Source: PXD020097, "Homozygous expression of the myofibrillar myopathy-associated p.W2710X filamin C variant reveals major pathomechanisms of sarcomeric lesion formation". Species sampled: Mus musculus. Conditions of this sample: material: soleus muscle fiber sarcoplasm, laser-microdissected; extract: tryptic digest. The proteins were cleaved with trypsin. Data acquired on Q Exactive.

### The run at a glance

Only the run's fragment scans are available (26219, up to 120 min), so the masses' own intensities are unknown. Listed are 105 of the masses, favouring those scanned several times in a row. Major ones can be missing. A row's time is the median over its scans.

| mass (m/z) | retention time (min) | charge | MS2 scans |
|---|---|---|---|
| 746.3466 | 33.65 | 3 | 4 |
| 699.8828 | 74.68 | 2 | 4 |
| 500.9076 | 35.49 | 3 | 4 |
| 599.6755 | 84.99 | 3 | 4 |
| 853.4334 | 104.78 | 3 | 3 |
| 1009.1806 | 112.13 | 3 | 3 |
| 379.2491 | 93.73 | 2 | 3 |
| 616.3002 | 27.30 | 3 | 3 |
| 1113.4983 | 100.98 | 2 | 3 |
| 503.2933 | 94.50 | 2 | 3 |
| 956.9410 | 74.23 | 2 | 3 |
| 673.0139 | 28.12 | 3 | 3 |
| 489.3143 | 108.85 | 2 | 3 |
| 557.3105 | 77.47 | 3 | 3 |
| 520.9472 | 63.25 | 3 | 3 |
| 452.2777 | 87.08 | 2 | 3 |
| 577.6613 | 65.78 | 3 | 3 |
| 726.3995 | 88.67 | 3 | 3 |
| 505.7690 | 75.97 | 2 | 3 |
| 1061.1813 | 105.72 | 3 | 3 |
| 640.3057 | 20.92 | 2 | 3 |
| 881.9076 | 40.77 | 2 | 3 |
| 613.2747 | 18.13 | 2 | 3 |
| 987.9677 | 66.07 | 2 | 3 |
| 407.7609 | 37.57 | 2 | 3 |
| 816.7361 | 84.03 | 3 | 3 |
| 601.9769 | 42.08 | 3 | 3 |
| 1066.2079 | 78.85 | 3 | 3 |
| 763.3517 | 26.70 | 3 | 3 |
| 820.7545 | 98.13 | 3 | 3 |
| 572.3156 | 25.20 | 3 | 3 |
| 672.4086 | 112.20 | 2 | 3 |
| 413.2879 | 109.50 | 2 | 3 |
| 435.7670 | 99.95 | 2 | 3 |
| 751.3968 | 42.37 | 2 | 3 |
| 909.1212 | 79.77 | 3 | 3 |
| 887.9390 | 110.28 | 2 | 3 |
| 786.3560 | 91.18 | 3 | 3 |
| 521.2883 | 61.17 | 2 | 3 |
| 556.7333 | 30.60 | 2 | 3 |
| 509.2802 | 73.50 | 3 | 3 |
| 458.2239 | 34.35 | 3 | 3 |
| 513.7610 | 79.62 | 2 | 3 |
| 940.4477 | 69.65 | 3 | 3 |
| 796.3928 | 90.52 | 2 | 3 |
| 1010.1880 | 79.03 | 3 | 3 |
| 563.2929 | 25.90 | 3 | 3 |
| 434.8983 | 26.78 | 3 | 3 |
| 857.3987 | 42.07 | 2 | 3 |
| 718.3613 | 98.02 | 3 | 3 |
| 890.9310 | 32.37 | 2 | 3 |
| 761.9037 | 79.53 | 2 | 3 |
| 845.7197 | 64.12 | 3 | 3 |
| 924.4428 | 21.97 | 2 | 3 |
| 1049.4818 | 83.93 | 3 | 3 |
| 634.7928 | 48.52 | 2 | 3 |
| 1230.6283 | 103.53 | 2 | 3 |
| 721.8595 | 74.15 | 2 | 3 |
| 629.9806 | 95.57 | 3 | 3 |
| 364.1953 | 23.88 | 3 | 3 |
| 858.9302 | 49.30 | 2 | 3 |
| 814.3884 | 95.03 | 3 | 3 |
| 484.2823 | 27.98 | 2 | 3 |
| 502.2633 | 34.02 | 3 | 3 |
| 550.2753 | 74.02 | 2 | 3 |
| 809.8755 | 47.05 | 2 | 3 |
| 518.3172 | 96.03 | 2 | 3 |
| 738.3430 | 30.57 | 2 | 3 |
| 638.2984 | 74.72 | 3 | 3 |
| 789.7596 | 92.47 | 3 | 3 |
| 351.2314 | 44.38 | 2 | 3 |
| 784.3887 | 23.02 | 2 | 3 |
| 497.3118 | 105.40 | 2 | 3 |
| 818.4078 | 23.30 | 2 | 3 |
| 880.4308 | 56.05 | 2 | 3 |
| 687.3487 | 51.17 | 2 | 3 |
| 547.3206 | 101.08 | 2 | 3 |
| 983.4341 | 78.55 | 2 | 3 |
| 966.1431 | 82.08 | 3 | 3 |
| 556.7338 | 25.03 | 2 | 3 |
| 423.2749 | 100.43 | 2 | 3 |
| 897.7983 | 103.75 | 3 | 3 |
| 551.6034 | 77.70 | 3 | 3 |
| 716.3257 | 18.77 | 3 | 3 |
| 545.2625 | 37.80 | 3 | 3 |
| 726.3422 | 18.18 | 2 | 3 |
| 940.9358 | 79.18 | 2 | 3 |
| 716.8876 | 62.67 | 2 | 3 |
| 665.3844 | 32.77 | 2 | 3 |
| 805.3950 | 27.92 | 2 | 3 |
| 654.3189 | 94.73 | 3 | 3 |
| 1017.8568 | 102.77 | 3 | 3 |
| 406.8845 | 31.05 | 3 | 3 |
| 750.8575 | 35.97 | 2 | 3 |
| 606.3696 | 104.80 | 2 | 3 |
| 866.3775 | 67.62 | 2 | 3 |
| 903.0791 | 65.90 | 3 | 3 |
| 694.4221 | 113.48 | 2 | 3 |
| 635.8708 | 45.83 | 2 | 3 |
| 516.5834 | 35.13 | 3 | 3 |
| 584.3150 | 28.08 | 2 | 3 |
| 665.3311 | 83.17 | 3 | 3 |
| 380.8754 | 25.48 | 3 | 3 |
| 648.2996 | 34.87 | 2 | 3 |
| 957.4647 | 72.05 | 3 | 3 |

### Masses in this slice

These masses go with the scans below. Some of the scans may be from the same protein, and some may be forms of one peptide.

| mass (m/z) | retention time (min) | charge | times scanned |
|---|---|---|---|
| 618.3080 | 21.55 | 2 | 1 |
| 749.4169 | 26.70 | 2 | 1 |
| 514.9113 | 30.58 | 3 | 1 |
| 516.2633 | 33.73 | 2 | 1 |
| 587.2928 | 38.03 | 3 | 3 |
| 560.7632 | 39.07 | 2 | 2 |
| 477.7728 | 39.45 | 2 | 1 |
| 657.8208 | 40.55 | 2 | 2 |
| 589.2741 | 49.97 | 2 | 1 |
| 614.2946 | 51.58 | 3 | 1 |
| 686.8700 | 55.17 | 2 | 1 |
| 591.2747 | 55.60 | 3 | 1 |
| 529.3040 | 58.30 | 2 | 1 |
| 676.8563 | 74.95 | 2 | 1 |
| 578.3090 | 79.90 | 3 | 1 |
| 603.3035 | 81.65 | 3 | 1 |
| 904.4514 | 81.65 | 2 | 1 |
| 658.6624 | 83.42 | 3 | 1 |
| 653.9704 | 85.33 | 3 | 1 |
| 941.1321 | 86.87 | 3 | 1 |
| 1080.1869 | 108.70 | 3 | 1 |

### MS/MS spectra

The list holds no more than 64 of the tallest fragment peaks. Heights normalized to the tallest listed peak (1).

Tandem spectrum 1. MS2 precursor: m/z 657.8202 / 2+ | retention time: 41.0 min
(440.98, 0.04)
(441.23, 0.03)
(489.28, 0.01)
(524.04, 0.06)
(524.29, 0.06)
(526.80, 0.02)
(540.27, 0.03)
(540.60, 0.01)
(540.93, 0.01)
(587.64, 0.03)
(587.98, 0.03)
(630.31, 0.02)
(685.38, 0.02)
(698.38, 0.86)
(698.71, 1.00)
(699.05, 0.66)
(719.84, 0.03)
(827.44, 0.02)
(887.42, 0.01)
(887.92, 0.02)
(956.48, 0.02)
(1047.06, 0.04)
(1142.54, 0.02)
Proposed sequence: ATDAEAD(-h2o)VASLNR, 30% / another sequence or form, 70%
Source protein: Tropomyosin alpha-1 chain (Tpm1, P58771) (or a close relative), if the peptide is right
Assignments:
489.28 → y4
827.44 → y8
956.48 → y9
1142.54 → y11

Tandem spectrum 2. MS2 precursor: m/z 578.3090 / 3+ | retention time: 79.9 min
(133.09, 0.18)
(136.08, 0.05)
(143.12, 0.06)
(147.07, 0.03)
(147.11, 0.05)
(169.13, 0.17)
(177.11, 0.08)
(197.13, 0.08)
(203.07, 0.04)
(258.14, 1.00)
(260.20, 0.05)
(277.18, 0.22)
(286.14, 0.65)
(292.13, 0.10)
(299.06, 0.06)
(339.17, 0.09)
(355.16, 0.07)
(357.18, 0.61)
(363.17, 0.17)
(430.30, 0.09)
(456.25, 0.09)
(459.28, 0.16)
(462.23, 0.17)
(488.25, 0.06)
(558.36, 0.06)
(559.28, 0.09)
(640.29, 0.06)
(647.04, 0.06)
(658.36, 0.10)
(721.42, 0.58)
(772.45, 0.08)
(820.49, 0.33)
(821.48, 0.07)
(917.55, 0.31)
Proposed sequence: (cam)-DLAVDSASPVYQAVIK, 70% / another sequence or form, 30%
Source protein: LIM domain-binding protein 3 (Ldb3, Q9JKS4), if the peptide is right
Assignments:
147.11 → y1
260.20 → y2
430.30 → y4
558.36 → y5
721.42 → y6
820.49 → y7
917.55 → y8
459.28 → y8++
286.14 → b2
357.18 → b3
456.25 → b4
339.17 → b3-H2O
640.29 → b6-H2O
258.14 → a2
169.13 → int PV-CO
197.13 → int PV
203.07 → int DS
292.13 → int YQ
363.17 → int YQA
462.23 → int VYQA
488.25 → int PVYQ
559.28 → int PVYQA
658.36 → int PVYQAV
136.08 → immonium Y

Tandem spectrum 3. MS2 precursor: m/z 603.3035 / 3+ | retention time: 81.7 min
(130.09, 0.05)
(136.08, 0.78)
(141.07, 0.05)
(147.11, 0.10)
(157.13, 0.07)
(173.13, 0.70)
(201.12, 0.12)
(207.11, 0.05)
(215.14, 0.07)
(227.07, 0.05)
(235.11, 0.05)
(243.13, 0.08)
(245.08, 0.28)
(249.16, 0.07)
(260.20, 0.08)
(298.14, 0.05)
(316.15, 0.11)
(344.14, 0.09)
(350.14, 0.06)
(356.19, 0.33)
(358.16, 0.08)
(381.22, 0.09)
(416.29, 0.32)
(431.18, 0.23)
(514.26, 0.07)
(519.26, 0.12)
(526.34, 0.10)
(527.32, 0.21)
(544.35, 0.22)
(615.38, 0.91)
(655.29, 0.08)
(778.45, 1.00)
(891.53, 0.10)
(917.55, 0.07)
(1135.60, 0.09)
Proposed sequence: SIDDLEDELYAQK(fo)LK, 90%
Source protein: Tropomyosin alpha-1 chain (Tpm1, P58771)
Assignments:
147.11 → y1
260.20 → y2
416.29 → y3
544.35 → y4
615.38 → y5
778.45 → y6
891.53 → y7
1135.60 → y9
201.12 → b2
316.15 → b3
431.18 → b4
130.09 → y1-NH3
526.34 → y4-H2O
527.32 → y4-NH3
381.22 → y6-NH3++
298.14 → b3-H2O
655.29 → b6-H2O
173.13 → a2
207.11 → int YA-CO
215.14 → int LE-CO
227.07 → int ED-H2O
235.11 → int YA
243.13 → int LE
245.08 → int ED
344.14 → int IDD
356.19 → int AQK(fo)
358.16 → int DLE
519.26 → int YAQK(fo)
136.08 → immonium Y

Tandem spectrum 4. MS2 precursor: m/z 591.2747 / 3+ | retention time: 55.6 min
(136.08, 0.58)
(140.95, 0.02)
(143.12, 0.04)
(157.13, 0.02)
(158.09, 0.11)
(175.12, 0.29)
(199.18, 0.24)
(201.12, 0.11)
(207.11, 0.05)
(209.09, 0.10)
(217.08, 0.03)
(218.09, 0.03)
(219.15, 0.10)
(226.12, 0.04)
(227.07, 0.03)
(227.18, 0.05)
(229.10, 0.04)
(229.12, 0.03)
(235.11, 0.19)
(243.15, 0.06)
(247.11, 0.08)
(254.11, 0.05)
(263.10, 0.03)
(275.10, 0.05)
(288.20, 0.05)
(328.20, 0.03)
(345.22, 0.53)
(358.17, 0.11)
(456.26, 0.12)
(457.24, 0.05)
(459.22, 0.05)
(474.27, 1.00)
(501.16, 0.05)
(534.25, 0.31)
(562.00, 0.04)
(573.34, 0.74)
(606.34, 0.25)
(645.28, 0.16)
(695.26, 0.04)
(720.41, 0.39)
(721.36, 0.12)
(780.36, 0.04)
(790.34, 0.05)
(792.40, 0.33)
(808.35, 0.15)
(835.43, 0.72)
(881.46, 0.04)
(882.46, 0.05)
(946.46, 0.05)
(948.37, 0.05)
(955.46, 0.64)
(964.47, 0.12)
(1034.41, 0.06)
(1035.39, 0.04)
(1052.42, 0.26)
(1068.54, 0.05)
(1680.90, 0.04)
Proposed sequence: NKDTGT(fo)YEDFVEGLR, 85% / another sequence or form, 15%
Source protein: Myosin light chain 3 (Myl3, P09542)
Assignments:
175.12 → y1
288.20 → y2
345.22 → y3
474.27 → y4
573.34 → y5
720.41 → y6
835.43 → y7
964.47 → y8
243.15 → b2
358.17 → b3
459.22 → b4
645.28 → b6
808.35 → b7
1052.42 → b9
158.09 → y1-NH3
328.20 → y3-NH3
456.26 → y4-H2O
457.24 → y4-NH3
946.46 → y8-H2O
226.12 → b2-NH3
790.34 → b7-H2O
1034.41 → b9-H2O
1035.39 → b9-NH3
780.36 → a7
201.12 → int VE-CO
217.08 → int DT
229.12 → int VE
235.11 → int DF-CO
263.10 → int DF
136.08 → immonium Y

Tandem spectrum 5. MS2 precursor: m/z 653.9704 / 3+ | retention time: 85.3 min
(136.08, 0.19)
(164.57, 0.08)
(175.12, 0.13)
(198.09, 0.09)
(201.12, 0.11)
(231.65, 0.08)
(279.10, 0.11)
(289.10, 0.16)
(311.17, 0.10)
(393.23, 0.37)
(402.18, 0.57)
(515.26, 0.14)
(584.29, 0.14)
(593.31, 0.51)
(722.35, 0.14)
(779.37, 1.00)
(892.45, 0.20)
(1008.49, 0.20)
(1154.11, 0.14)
Proposed sequence: (cam)-AC(cam)LISMGYDLGEAEFAR, 90%
Source protein: Alpha-actinin-2 (Actn2, Q9JI91)
Assignments:
175.12 → y1
393.23 → y3
593.31 → y5
722.35 → y6
779.37 → y7
892.45 → y8
289.10 → b2
402.18 → b3
515.26 → b4
584.29 → b5-H2O
201.12 → int IS
279.10 → int YD
136.08 → immonium Y

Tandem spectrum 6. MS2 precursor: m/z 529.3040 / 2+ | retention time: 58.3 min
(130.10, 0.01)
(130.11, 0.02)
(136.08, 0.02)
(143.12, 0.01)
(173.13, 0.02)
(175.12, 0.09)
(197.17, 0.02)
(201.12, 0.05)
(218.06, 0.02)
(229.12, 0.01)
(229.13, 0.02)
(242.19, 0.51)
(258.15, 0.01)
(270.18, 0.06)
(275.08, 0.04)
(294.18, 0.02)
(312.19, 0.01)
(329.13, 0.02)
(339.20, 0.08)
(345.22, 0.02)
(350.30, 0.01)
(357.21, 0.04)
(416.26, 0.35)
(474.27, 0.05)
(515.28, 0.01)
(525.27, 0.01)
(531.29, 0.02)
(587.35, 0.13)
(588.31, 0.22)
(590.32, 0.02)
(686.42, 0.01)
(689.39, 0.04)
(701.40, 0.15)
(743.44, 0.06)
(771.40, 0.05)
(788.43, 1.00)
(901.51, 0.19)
Proposed sequence: VGLSGLEVQR, 95% / VGLSLGEVQR, 5%
The peaks leave doubt about the order of one residue pair.
Source protein: Gasdermin-A2 (Gsdma2, Q32M21) (or a close relative)
Assignments for the first candidate:
175.12 → y1
531.29 → y4
701.40 → y6
788.43 → y7
901.51 → y8
270.18 → b3
357.21 → b4
771.40 → y7-NH3
339.20 → b4-H2O
242.19 → a3
173.13 → int LS-CO
201.12 → int LS
229.12 → int EV
258.15 → int GLS

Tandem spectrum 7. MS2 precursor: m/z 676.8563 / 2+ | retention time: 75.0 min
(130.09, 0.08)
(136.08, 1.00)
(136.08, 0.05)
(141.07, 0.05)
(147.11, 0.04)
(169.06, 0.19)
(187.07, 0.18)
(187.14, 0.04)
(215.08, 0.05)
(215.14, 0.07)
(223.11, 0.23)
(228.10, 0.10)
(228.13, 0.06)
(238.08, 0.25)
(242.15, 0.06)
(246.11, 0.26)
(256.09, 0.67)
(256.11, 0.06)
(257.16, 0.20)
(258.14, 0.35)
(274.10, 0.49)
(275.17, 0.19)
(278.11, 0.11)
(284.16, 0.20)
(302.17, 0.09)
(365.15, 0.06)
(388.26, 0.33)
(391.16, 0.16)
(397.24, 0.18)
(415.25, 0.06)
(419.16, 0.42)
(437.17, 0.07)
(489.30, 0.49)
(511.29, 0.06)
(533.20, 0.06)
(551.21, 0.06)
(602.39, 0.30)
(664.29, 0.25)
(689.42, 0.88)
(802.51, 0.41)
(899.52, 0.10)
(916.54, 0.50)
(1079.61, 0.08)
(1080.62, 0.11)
Proposed sequence: (fo)-SASYNLSLTLQK, 90%
Source protein: LIM domain-binding protein 3 (Ldb3, Q9JKS4)
Assignments:
147.11 → y1
275.17 → y2
388.26 → y3
489.30 → y4
602.39 → y5
689.42 → y6
802.51 → y7
916.54 → y8
1079.61 → y9
187.07 → b2
274.10 → b3
437.17 → b4
551.21 → b5
664.29 → b6
130.09 → y1-NH3
257.16 → y2-H2O
258.14 → y2-NH3
899.52 → y8-NH3
169.06 → b2-H2O
256.09 → b3-H2O
419.16 → b4-H2O
533.20 → b5-H2O
246.11 → a3
187.14 → int LT-CO
215.14 → int LT
228.13 → int NL
242.15 → int LQ
278.11 → int YN
284.16 → int SLT-H2O
302.17 → int SLT
365.15 → int SYN
415.25 → int LSLT
136.08 → immonium Y
1080.62 → y9 isotope

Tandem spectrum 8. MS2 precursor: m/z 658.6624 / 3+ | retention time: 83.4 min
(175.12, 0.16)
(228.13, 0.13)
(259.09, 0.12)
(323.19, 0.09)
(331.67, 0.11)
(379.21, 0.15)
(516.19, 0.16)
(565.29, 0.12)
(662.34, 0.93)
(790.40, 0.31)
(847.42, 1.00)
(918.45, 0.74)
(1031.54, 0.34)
Proposed sequence: GAEEEVQVTLAGGAPWGFR, 99%
Source protein: Synaptopodin 2-like protein (Synpo2l, Q8BWB1)
Assignments:
175.12 → y1
379.21 → y3
565.29 → y4
662.34 → y5
331.67 → y5++
790.40 → y7
847.42 → y8
918.45 → y9
1031.54 → y10
516.19 → b5
228.13 → int VQ
259.09 → int EE

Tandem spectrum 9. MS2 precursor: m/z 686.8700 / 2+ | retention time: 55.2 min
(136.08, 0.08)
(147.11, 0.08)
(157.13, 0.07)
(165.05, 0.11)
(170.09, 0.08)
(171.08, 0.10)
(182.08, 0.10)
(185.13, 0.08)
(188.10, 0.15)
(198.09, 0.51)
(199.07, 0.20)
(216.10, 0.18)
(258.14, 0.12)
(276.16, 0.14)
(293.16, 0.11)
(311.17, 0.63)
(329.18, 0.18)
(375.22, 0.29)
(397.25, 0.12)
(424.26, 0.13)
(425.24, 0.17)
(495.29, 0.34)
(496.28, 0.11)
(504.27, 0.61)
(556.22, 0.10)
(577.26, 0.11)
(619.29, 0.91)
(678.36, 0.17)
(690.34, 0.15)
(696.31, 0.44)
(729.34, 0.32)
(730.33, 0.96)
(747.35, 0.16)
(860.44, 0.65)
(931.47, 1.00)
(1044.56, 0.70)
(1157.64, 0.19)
Proposed sequence: QSILAIQN(deam)EVEK, 99%
Source protein: Alpha-actinin-2 (Actn2, Q9JI91)
Assignments:
147.11 → y1
276.16 → y2
375.22 → y3
504.27 → y4
619.29 → y5
747.35 → y6
860.44 → y7
931.47 → y8
1044.56 → y9
1157.64 → y10
216.10 → b2
329.18 → b3
258.14 → y2-H2O
729.34 → y6-H2O
730.33 → y6-NH3
198.09 → b2-H2O
199.07 → b2-NH3
311.17 → b3-H2O
424.26 → b4-H2O
425.24 → b4-NH3
495.29 → b5-H2O
496.28 → b5-NH3
188.10 → a2
157.13 → int LA-CO
185.13 → int LA

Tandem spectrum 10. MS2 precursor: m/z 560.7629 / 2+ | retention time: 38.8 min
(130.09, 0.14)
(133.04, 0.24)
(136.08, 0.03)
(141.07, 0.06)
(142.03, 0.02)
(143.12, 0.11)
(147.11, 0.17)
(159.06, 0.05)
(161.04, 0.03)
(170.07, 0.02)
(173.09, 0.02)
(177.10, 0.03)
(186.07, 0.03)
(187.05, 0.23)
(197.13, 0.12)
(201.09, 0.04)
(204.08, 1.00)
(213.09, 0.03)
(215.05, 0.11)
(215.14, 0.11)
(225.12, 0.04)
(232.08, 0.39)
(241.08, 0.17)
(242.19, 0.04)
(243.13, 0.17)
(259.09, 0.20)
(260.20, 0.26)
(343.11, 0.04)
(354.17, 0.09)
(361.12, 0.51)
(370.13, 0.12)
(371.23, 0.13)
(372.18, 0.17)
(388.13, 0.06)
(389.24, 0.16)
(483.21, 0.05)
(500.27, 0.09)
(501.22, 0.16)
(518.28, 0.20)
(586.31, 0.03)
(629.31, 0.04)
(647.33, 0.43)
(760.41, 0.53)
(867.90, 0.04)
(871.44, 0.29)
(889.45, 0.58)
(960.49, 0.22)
Proposed sequence: C(cam)AELEEELK, 99%
Source protein: Tropomyosin alpha-1 chain (Tpm1, P58771)
Assignments:
147.11 → y1
260.20 → y2
389.24 → y3
518.28 → y4
647.33 → y5
760.41 → y6
889.45 → y7
960.49 → y8
232.08 → b2
361.12 → b3
130.09 → y1-NH3
242.19 → y2-H2O
371.23 → y3-H2O
500.27 → y4-H2O
629.31 → y5-H2O
871.44 → y7-H2O
343.11 → b3-H2O
133.04 → a1
204.08 → a2
173.09 → int AE-CO
201.09 → int AE
215.14 → int EL-CO
225.12 → int EL-H2O
241.08 → int EE-H2O
243.13 → int EL
259.09 → int EE
354.17 → int ELE-H2O
370.13 → int EEE-H2O
372.18 → int ELE
388.13 → int EEE
501.22 → int ELEE

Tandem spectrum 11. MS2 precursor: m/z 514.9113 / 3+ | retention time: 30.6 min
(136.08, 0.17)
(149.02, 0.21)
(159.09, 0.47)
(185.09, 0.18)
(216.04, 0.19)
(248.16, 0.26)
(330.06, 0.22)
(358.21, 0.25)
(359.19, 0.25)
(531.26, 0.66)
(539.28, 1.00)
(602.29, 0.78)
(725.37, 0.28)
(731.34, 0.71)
Proposed sequence: (cam)-SRTEAESWYQTK, 70% / another sequence or form, 30%
Source protein: Keratin, type II cytoskeletal 5 (KRT5, P13647, Homo sapiens) (or a close relative), a common contaminant, if the peptide is right
Assignments:
248.16 → y2
539.28 → y4
725.37 → y5
531.26 → b4
602.29 → b5
731.34 → b6
358.21 → y3-H2O
359.19 → y3-NH3
136.08 → immonium Y
159.09 → immonium W

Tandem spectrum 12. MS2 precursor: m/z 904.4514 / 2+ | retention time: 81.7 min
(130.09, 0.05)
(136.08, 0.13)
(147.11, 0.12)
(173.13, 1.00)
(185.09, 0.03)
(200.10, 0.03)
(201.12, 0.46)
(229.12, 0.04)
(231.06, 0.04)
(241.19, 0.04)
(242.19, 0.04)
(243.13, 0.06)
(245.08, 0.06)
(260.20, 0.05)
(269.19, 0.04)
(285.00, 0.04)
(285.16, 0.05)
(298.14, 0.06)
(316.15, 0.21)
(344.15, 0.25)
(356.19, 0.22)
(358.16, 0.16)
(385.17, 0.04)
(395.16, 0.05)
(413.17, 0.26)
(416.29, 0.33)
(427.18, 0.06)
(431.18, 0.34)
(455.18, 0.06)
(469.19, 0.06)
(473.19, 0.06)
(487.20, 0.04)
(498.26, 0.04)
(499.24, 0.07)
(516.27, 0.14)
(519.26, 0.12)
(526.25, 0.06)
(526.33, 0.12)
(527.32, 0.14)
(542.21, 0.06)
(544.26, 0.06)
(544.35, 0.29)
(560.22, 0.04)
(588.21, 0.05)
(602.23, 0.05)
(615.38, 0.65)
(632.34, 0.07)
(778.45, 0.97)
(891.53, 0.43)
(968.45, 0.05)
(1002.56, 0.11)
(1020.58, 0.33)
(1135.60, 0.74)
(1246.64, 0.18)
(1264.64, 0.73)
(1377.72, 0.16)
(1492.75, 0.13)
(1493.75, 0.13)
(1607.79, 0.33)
Same neutral mass as scan 3, at another charge and at about the same time. Recurring here: that scan's y1, y2, y3, y4, y5, y6, y7 and y9.
Proposed sequence: SIDDLEDELYAQK(fo)LK, 90%
Source protein: Tropomyosin alpha-1 chain (Tpm1, P58771)
Assignments:
147.11 → y1
260.20 → y2
416.29 → y3
544.35 → y4
615.38 → y5
778.45 → y6
891.53 → y7
1020.58 → y8
1135.60 → y9
1264.64 → y10
1377.72 → y11
1492.75 → y12
1607.79 → y13
201.12 → b2
316.15 → b3
431.18 → b4
544.26 → b5
130.09 → y1-NH3
242.19 → y2-H2O
526.33 → y4-H2O
527.32 → y4-NH3
1002.56 → y8-H2O
1246.64 → y10-H2O
298.14 → b3-H2O
413.17 → b4-H2O
526.25 → b5-H2O
173.13 → a2
516.27 → a5
200.10 → int AQ
229.12 → int ID
231.06 → int DD
243.13 → int LE
245.08 → int ED
285.16 → int QK(fo)
344.15 → int IDD
356.19 → int AQK(fo)
358.16 → int DLE
473.19 → int DDLE
487.20 → int LEDE
519.26 → int YAQK(fo)
136.08 → immonium Y
1493.75 → y12 isotope

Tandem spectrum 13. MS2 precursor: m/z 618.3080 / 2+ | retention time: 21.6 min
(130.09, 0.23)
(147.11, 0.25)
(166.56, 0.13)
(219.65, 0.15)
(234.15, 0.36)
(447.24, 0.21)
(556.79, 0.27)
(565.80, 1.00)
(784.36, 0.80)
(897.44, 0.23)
Proposed sequence: (ac)-M(ox)TLHKDAFSK, 65% / another sequence or form, 35%
Source protein: E3 ubiquitin-protein ligase Midline-1 (Mid1, B1AUZ9), if the peptide is right
Assignments:
147.11 → y1
234.15 → y2
784.36 → b6
130.09 → y1-NH3

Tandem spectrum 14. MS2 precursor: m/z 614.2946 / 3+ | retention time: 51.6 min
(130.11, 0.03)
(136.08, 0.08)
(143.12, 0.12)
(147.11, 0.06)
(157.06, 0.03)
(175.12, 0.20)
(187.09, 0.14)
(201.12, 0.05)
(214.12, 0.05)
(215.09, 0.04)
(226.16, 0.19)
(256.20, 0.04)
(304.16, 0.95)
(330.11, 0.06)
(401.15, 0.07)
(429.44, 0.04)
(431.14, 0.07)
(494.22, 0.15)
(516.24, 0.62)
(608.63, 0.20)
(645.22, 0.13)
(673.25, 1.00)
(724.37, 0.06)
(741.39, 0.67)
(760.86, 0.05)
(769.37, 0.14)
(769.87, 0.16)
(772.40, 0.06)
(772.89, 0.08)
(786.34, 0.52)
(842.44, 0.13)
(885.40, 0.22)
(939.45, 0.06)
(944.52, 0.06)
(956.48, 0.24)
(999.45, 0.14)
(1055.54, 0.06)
Proposed sequence: M(ox)LD(-h2o)AEDIVNTPKPDER, 35% / M(ox)LDAED(-h2o)IVNTPKPDER, 35% / M(ox)LDAE(-h2o)DIVNTPKPDER, 10%
The site of the modification is ambiguous.
Source protein: Alpha-actinin-2 (Actn2, Q9JI91)
Assignments for the first candidate:
175.12 → y1
304.16 → y2
516.24 → y4
741.39 → y6
842.44 → y7
956.48 → y8
1055.54 → y9
673.25 → b6
786.34 → b7
885.40 → b8
999.45 → b9
769.37 → b14++
724.37 → y6-NH3
939.45 → y8-NH3
494.22 → b5-CH4SO
760.86 → b14-NH3++
608.63 → precursor-NH3+++
214.12 → int VN
226.16 → int PK
769.87 → b14++ isotope

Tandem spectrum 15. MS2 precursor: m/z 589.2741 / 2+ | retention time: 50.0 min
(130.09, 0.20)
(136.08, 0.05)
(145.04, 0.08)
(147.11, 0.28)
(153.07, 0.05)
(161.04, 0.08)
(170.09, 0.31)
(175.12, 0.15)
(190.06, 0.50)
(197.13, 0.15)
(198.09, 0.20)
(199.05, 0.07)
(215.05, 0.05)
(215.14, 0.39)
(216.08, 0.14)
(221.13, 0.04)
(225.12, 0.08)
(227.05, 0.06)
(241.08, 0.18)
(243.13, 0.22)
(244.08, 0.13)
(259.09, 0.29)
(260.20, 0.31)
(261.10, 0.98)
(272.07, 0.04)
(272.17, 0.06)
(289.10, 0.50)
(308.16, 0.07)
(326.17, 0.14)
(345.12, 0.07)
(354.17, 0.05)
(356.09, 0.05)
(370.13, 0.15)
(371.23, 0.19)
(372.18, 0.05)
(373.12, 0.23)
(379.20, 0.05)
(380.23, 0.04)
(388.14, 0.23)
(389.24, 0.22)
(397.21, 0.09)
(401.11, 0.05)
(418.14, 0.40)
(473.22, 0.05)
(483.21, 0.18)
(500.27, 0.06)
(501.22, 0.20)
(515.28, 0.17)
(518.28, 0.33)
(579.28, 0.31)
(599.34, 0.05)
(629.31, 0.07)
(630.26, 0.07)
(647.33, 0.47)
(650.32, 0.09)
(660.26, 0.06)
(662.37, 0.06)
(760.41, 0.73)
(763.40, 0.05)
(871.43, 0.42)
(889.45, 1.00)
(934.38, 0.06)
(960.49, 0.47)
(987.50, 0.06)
Against scan 10, the neutral mass is about 57.02 Da heavier. Recurring here: scan 10's y1, y2, y3, y4, y5, y6, y7 and y8. Shifted by that mass: scan 10's b2 to 289.10, b3 to 418.14.
Proposed sequence: (cam)-C(cam)AELEEELK, 75% / another sequence or form, 25%
Source protein: Tropomyosin alpha-1 chain (Tpm1, P58771), if the peptide is right
Assignments:
147.11 → y1
260.20 → y2
389.24 → y3
518.28 → y4
647.33 → y5
760.41 → y6
889.45 → y7
960.49 → y8
289.10 → b2
418.14 → b3
660.26 → b5
130.09 → y1-NH3
371.23 → y3-H2O
500.27 → y4-H2O
629.31 → y5-H2O
871.43 → y7-H2O
190.06 → a1
261.10 → a2
215.14 → int EL-CO
225.12 → int EL-H2O
241.08 → int EE-H2O
243.13 → int EL
259.09 → int EE
354.17 → int ELE-H2O
370.13 → int EEE-H2O
372.18 → int ELE
388.14 → int EEE
501.22 → int ELEE

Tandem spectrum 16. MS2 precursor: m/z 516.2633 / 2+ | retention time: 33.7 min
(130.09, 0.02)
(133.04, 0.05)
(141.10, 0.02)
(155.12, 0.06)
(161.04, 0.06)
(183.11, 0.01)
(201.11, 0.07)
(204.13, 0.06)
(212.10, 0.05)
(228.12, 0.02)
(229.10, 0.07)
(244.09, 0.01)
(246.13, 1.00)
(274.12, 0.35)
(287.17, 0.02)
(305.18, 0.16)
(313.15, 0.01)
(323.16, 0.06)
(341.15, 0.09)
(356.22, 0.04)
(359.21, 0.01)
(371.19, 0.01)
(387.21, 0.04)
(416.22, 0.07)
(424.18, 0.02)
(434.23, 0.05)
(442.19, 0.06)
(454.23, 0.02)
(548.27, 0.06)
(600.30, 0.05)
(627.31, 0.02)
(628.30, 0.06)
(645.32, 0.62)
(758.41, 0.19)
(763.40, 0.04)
Proposed sequence: no reliable match

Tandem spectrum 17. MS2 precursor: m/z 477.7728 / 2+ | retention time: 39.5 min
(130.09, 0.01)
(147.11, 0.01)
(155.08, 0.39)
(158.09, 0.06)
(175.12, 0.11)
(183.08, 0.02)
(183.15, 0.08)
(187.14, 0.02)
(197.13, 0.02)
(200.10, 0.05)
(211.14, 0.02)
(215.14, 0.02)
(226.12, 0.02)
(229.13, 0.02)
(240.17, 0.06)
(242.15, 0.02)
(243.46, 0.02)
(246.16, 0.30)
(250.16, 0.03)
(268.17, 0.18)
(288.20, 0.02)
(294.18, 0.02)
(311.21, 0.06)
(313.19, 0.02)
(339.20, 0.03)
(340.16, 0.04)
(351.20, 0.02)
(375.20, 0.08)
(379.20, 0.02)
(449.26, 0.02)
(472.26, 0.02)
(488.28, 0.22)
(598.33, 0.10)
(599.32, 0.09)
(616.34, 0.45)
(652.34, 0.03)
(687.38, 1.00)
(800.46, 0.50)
Proposed sequence: GPLAQIEAR, 99%
Source protein: Protein-cysteine N-palmitoyltransferase HHAT-like protein (Hhatl, Q9D1G3)
Assignments:
175.12 → y1
246.16 → y2
375.20 → y3
488.28 → y4
616.34 → y5
687.38 → y6
800.46 → y7
449.26 → y8++
155.08 → b2
268.17 → b3
339.20 → b4
158.09 → y1-NH3
229.13 → y2-NH3
598.33 → y5-H2O
599.32 → y5-NH3
250.16 → b3-H2O
240.17 → a3
311.21 → a4
183.15 → int PL-CO
200.10 → int AQ
211.14 → int PL
242.15 → int QI
313.19 → int LAQ

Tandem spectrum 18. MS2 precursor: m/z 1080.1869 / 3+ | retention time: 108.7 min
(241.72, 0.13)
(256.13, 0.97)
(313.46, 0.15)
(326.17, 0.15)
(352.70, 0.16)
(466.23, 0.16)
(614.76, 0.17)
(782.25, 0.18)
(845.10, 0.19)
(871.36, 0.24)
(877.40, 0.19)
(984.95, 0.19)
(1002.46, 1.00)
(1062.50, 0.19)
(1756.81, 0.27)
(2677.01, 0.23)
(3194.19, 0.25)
Proposed sequence: not identified

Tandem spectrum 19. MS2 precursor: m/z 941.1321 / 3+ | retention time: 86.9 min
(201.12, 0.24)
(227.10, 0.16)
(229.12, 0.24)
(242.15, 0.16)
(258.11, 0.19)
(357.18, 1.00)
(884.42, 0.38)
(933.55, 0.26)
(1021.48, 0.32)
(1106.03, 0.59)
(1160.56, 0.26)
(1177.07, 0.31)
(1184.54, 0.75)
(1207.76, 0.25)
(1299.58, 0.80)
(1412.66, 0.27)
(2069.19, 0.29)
Proposed sequence: VEQIAAIAQELNELDYHD(-h2o)AVNVNDR, 20% / VEQIAAIAQELNELDYHDAVNVND(-h2o)R, 20% / another sequence or form, 60%
The site of the modification is ambiguous.
Source protein: Alpha-actinin-2 (Actn2, Q9JI91), if the peptide is right
Assignments for the first candidate:
884.42 → y8
1021.48 → y9
1184.54 → y10
1299.58 → y11
1412.66 → y12
229.12 → b2
357.18 → b3
201.12 → a2
242.15 → int QI
258.11 → int EQ

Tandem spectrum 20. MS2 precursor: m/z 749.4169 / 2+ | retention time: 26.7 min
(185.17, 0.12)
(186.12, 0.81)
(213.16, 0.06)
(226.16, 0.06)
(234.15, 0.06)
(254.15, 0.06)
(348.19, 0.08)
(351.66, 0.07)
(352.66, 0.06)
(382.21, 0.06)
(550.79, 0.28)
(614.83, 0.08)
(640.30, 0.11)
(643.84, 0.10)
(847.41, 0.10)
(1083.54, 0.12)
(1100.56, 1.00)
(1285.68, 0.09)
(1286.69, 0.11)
Proposed sequence: VLGKPK(fo)QEELNSK, 85% / another sequence or form, 15%
Source protein: Myosin light chain 3 (Myl3, P09542)
Assignments:
234.15 → y2
348.19 → y3
847.41 → y7
1100.56 → y9
550.79 → y9++
614.83 → y10++
1285.68 → y11
213.16 → b2
1083.54 → y9-NH3
185.17 → a2
186.12 → int GK
226.16 → int KP
254.15 → int PK(fo)
382.21 → int PK(fo)Q
640.30 → int PK(fo)QEE
1286.69 → y11 isotope

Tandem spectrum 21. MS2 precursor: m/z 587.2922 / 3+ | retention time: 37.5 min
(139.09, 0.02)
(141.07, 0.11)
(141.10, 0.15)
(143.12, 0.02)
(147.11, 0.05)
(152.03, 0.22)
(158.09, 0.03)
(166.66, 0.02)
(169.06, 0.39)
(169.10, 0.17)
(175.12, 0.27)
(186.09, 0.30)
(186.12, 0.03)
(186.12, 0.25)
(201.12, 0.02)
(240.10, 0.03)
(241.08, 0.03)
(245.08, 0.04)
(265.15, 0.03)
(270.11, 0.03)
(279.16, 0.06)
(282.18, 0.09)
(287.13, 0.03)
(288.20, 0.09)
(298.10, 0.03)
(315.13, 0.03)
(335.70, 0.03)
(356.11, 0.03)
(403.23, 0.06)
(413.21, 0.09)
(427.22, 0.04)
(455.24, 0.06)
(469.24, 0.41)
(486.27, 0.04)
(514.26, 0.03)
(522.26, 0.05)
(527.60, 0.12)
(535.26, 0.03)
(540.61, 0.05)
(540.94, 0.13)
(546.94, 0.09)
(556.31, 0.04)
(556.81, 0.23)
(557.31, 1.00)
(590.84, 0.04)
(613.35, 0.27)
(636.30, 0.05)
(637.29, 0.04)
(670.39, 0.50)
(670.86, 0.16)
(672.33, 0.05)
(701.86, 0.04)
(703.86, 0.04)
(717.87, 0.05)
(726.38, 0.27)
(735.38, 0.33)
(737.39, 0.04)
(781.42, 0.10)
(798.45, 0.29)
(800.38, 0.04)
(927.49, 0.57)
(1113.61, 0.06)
Proposed sequence: no peptide assigned

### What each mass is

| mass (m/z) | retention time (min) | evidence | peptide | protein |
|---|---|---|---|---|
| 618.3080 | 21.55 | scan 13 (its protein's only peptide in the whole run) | (ac)-M(ox)TLHKDAFSK (uncertain) | Mid1, if the peptide is right (rests on one peptide) |
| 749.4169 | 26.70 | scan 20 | VLGKPK(fo)QEELNSK | Myl3 |
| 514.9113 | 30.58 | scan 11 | (cam)-SRTEAESWYQTK (uncertain) | KRT5 of Homo sapiens (or a close relative), a contaminant, if the peptide is right |
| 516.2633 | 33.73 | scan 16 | not assigned | - |
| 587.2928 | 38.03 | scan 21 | not assigned | - |
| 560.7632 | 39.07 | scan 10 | C(cam)AELEEELK | Tpm1 |
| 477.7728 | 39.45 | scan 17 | GPLAQIEAR | Hhatl |
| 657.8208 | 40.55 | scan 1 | ATDAEAD(-h2o)VASLNR (only a guess) | Tpm1 (or a close relative), if the peptide is right |
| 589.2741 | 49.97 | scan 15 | (cam)-C(cam)AELEEELK (uncertain) | Tpm1, if the peptide is right |
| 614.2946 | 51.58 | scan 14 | M(ox)LD(-h2o)AEDIVNTPKPDER (site uncertain) | Actn2 |
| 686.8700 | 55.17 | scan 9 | QSILAIQN(deam)EVEK | Actn2 |
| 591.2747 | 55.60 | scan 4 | NKDTGT(fo)YEDFVEGLR | Myl3 |
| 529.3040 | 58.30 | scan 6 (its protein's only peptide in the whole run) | VGLSGLEVQR | Gsdma2 (or a close relative) (rests on one peptide) |
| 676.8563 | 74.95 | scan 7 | (fo)-SASYNLSLTLQK | Ldb3 |
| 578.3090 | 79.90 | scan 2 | (cam)-DLAVDSASPVYQAVIK (uncertain) | Ldb3, if the peptide is right |
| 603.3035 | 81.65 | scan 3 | SIDDLEDELYAQK(fo)LK | Tpm1 |
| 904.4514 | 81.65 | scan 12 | SIDDLEDELYAQK(fo)LK | Tpm1 |
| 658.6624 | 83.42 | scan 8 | GAEEEVQVTLAGGAPWGFR | Synpo2l |
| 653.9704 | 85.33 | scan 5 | (cam)-AC(cam)LISMGYDLGEAEFAR | Actn2 |
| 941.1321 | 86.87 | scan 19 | VEQIAAIAQELNELDYHD(-h2o)AVNVNDR (only a guess) | Actn2, if the peptide is right |
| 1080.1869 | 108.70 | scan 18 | not assigned | - |

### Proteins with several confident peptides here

- Scans 3, 10 and 12: 2 peptides of Tropomyosin alpha-1 chain (Tpm1, P58771). These scans cover residues 190-198 and 252-266 of its 284 residues. Scans 1 and 15 may belong here too.
- Scans 4 and 20: 2 peptides of Myosin light chain 3 (Myl3, P09542). These scans cover residues 104-116 and 133-147 of its 204 residues.
- Scans 5, 9 and 14: 3 peptides of Alpha-actinin-2 (Actn2, Q9JI91). These scans cover residues 228-243, 573-584 and 780-796 of its 894 residues. Scan 19 may belong here too.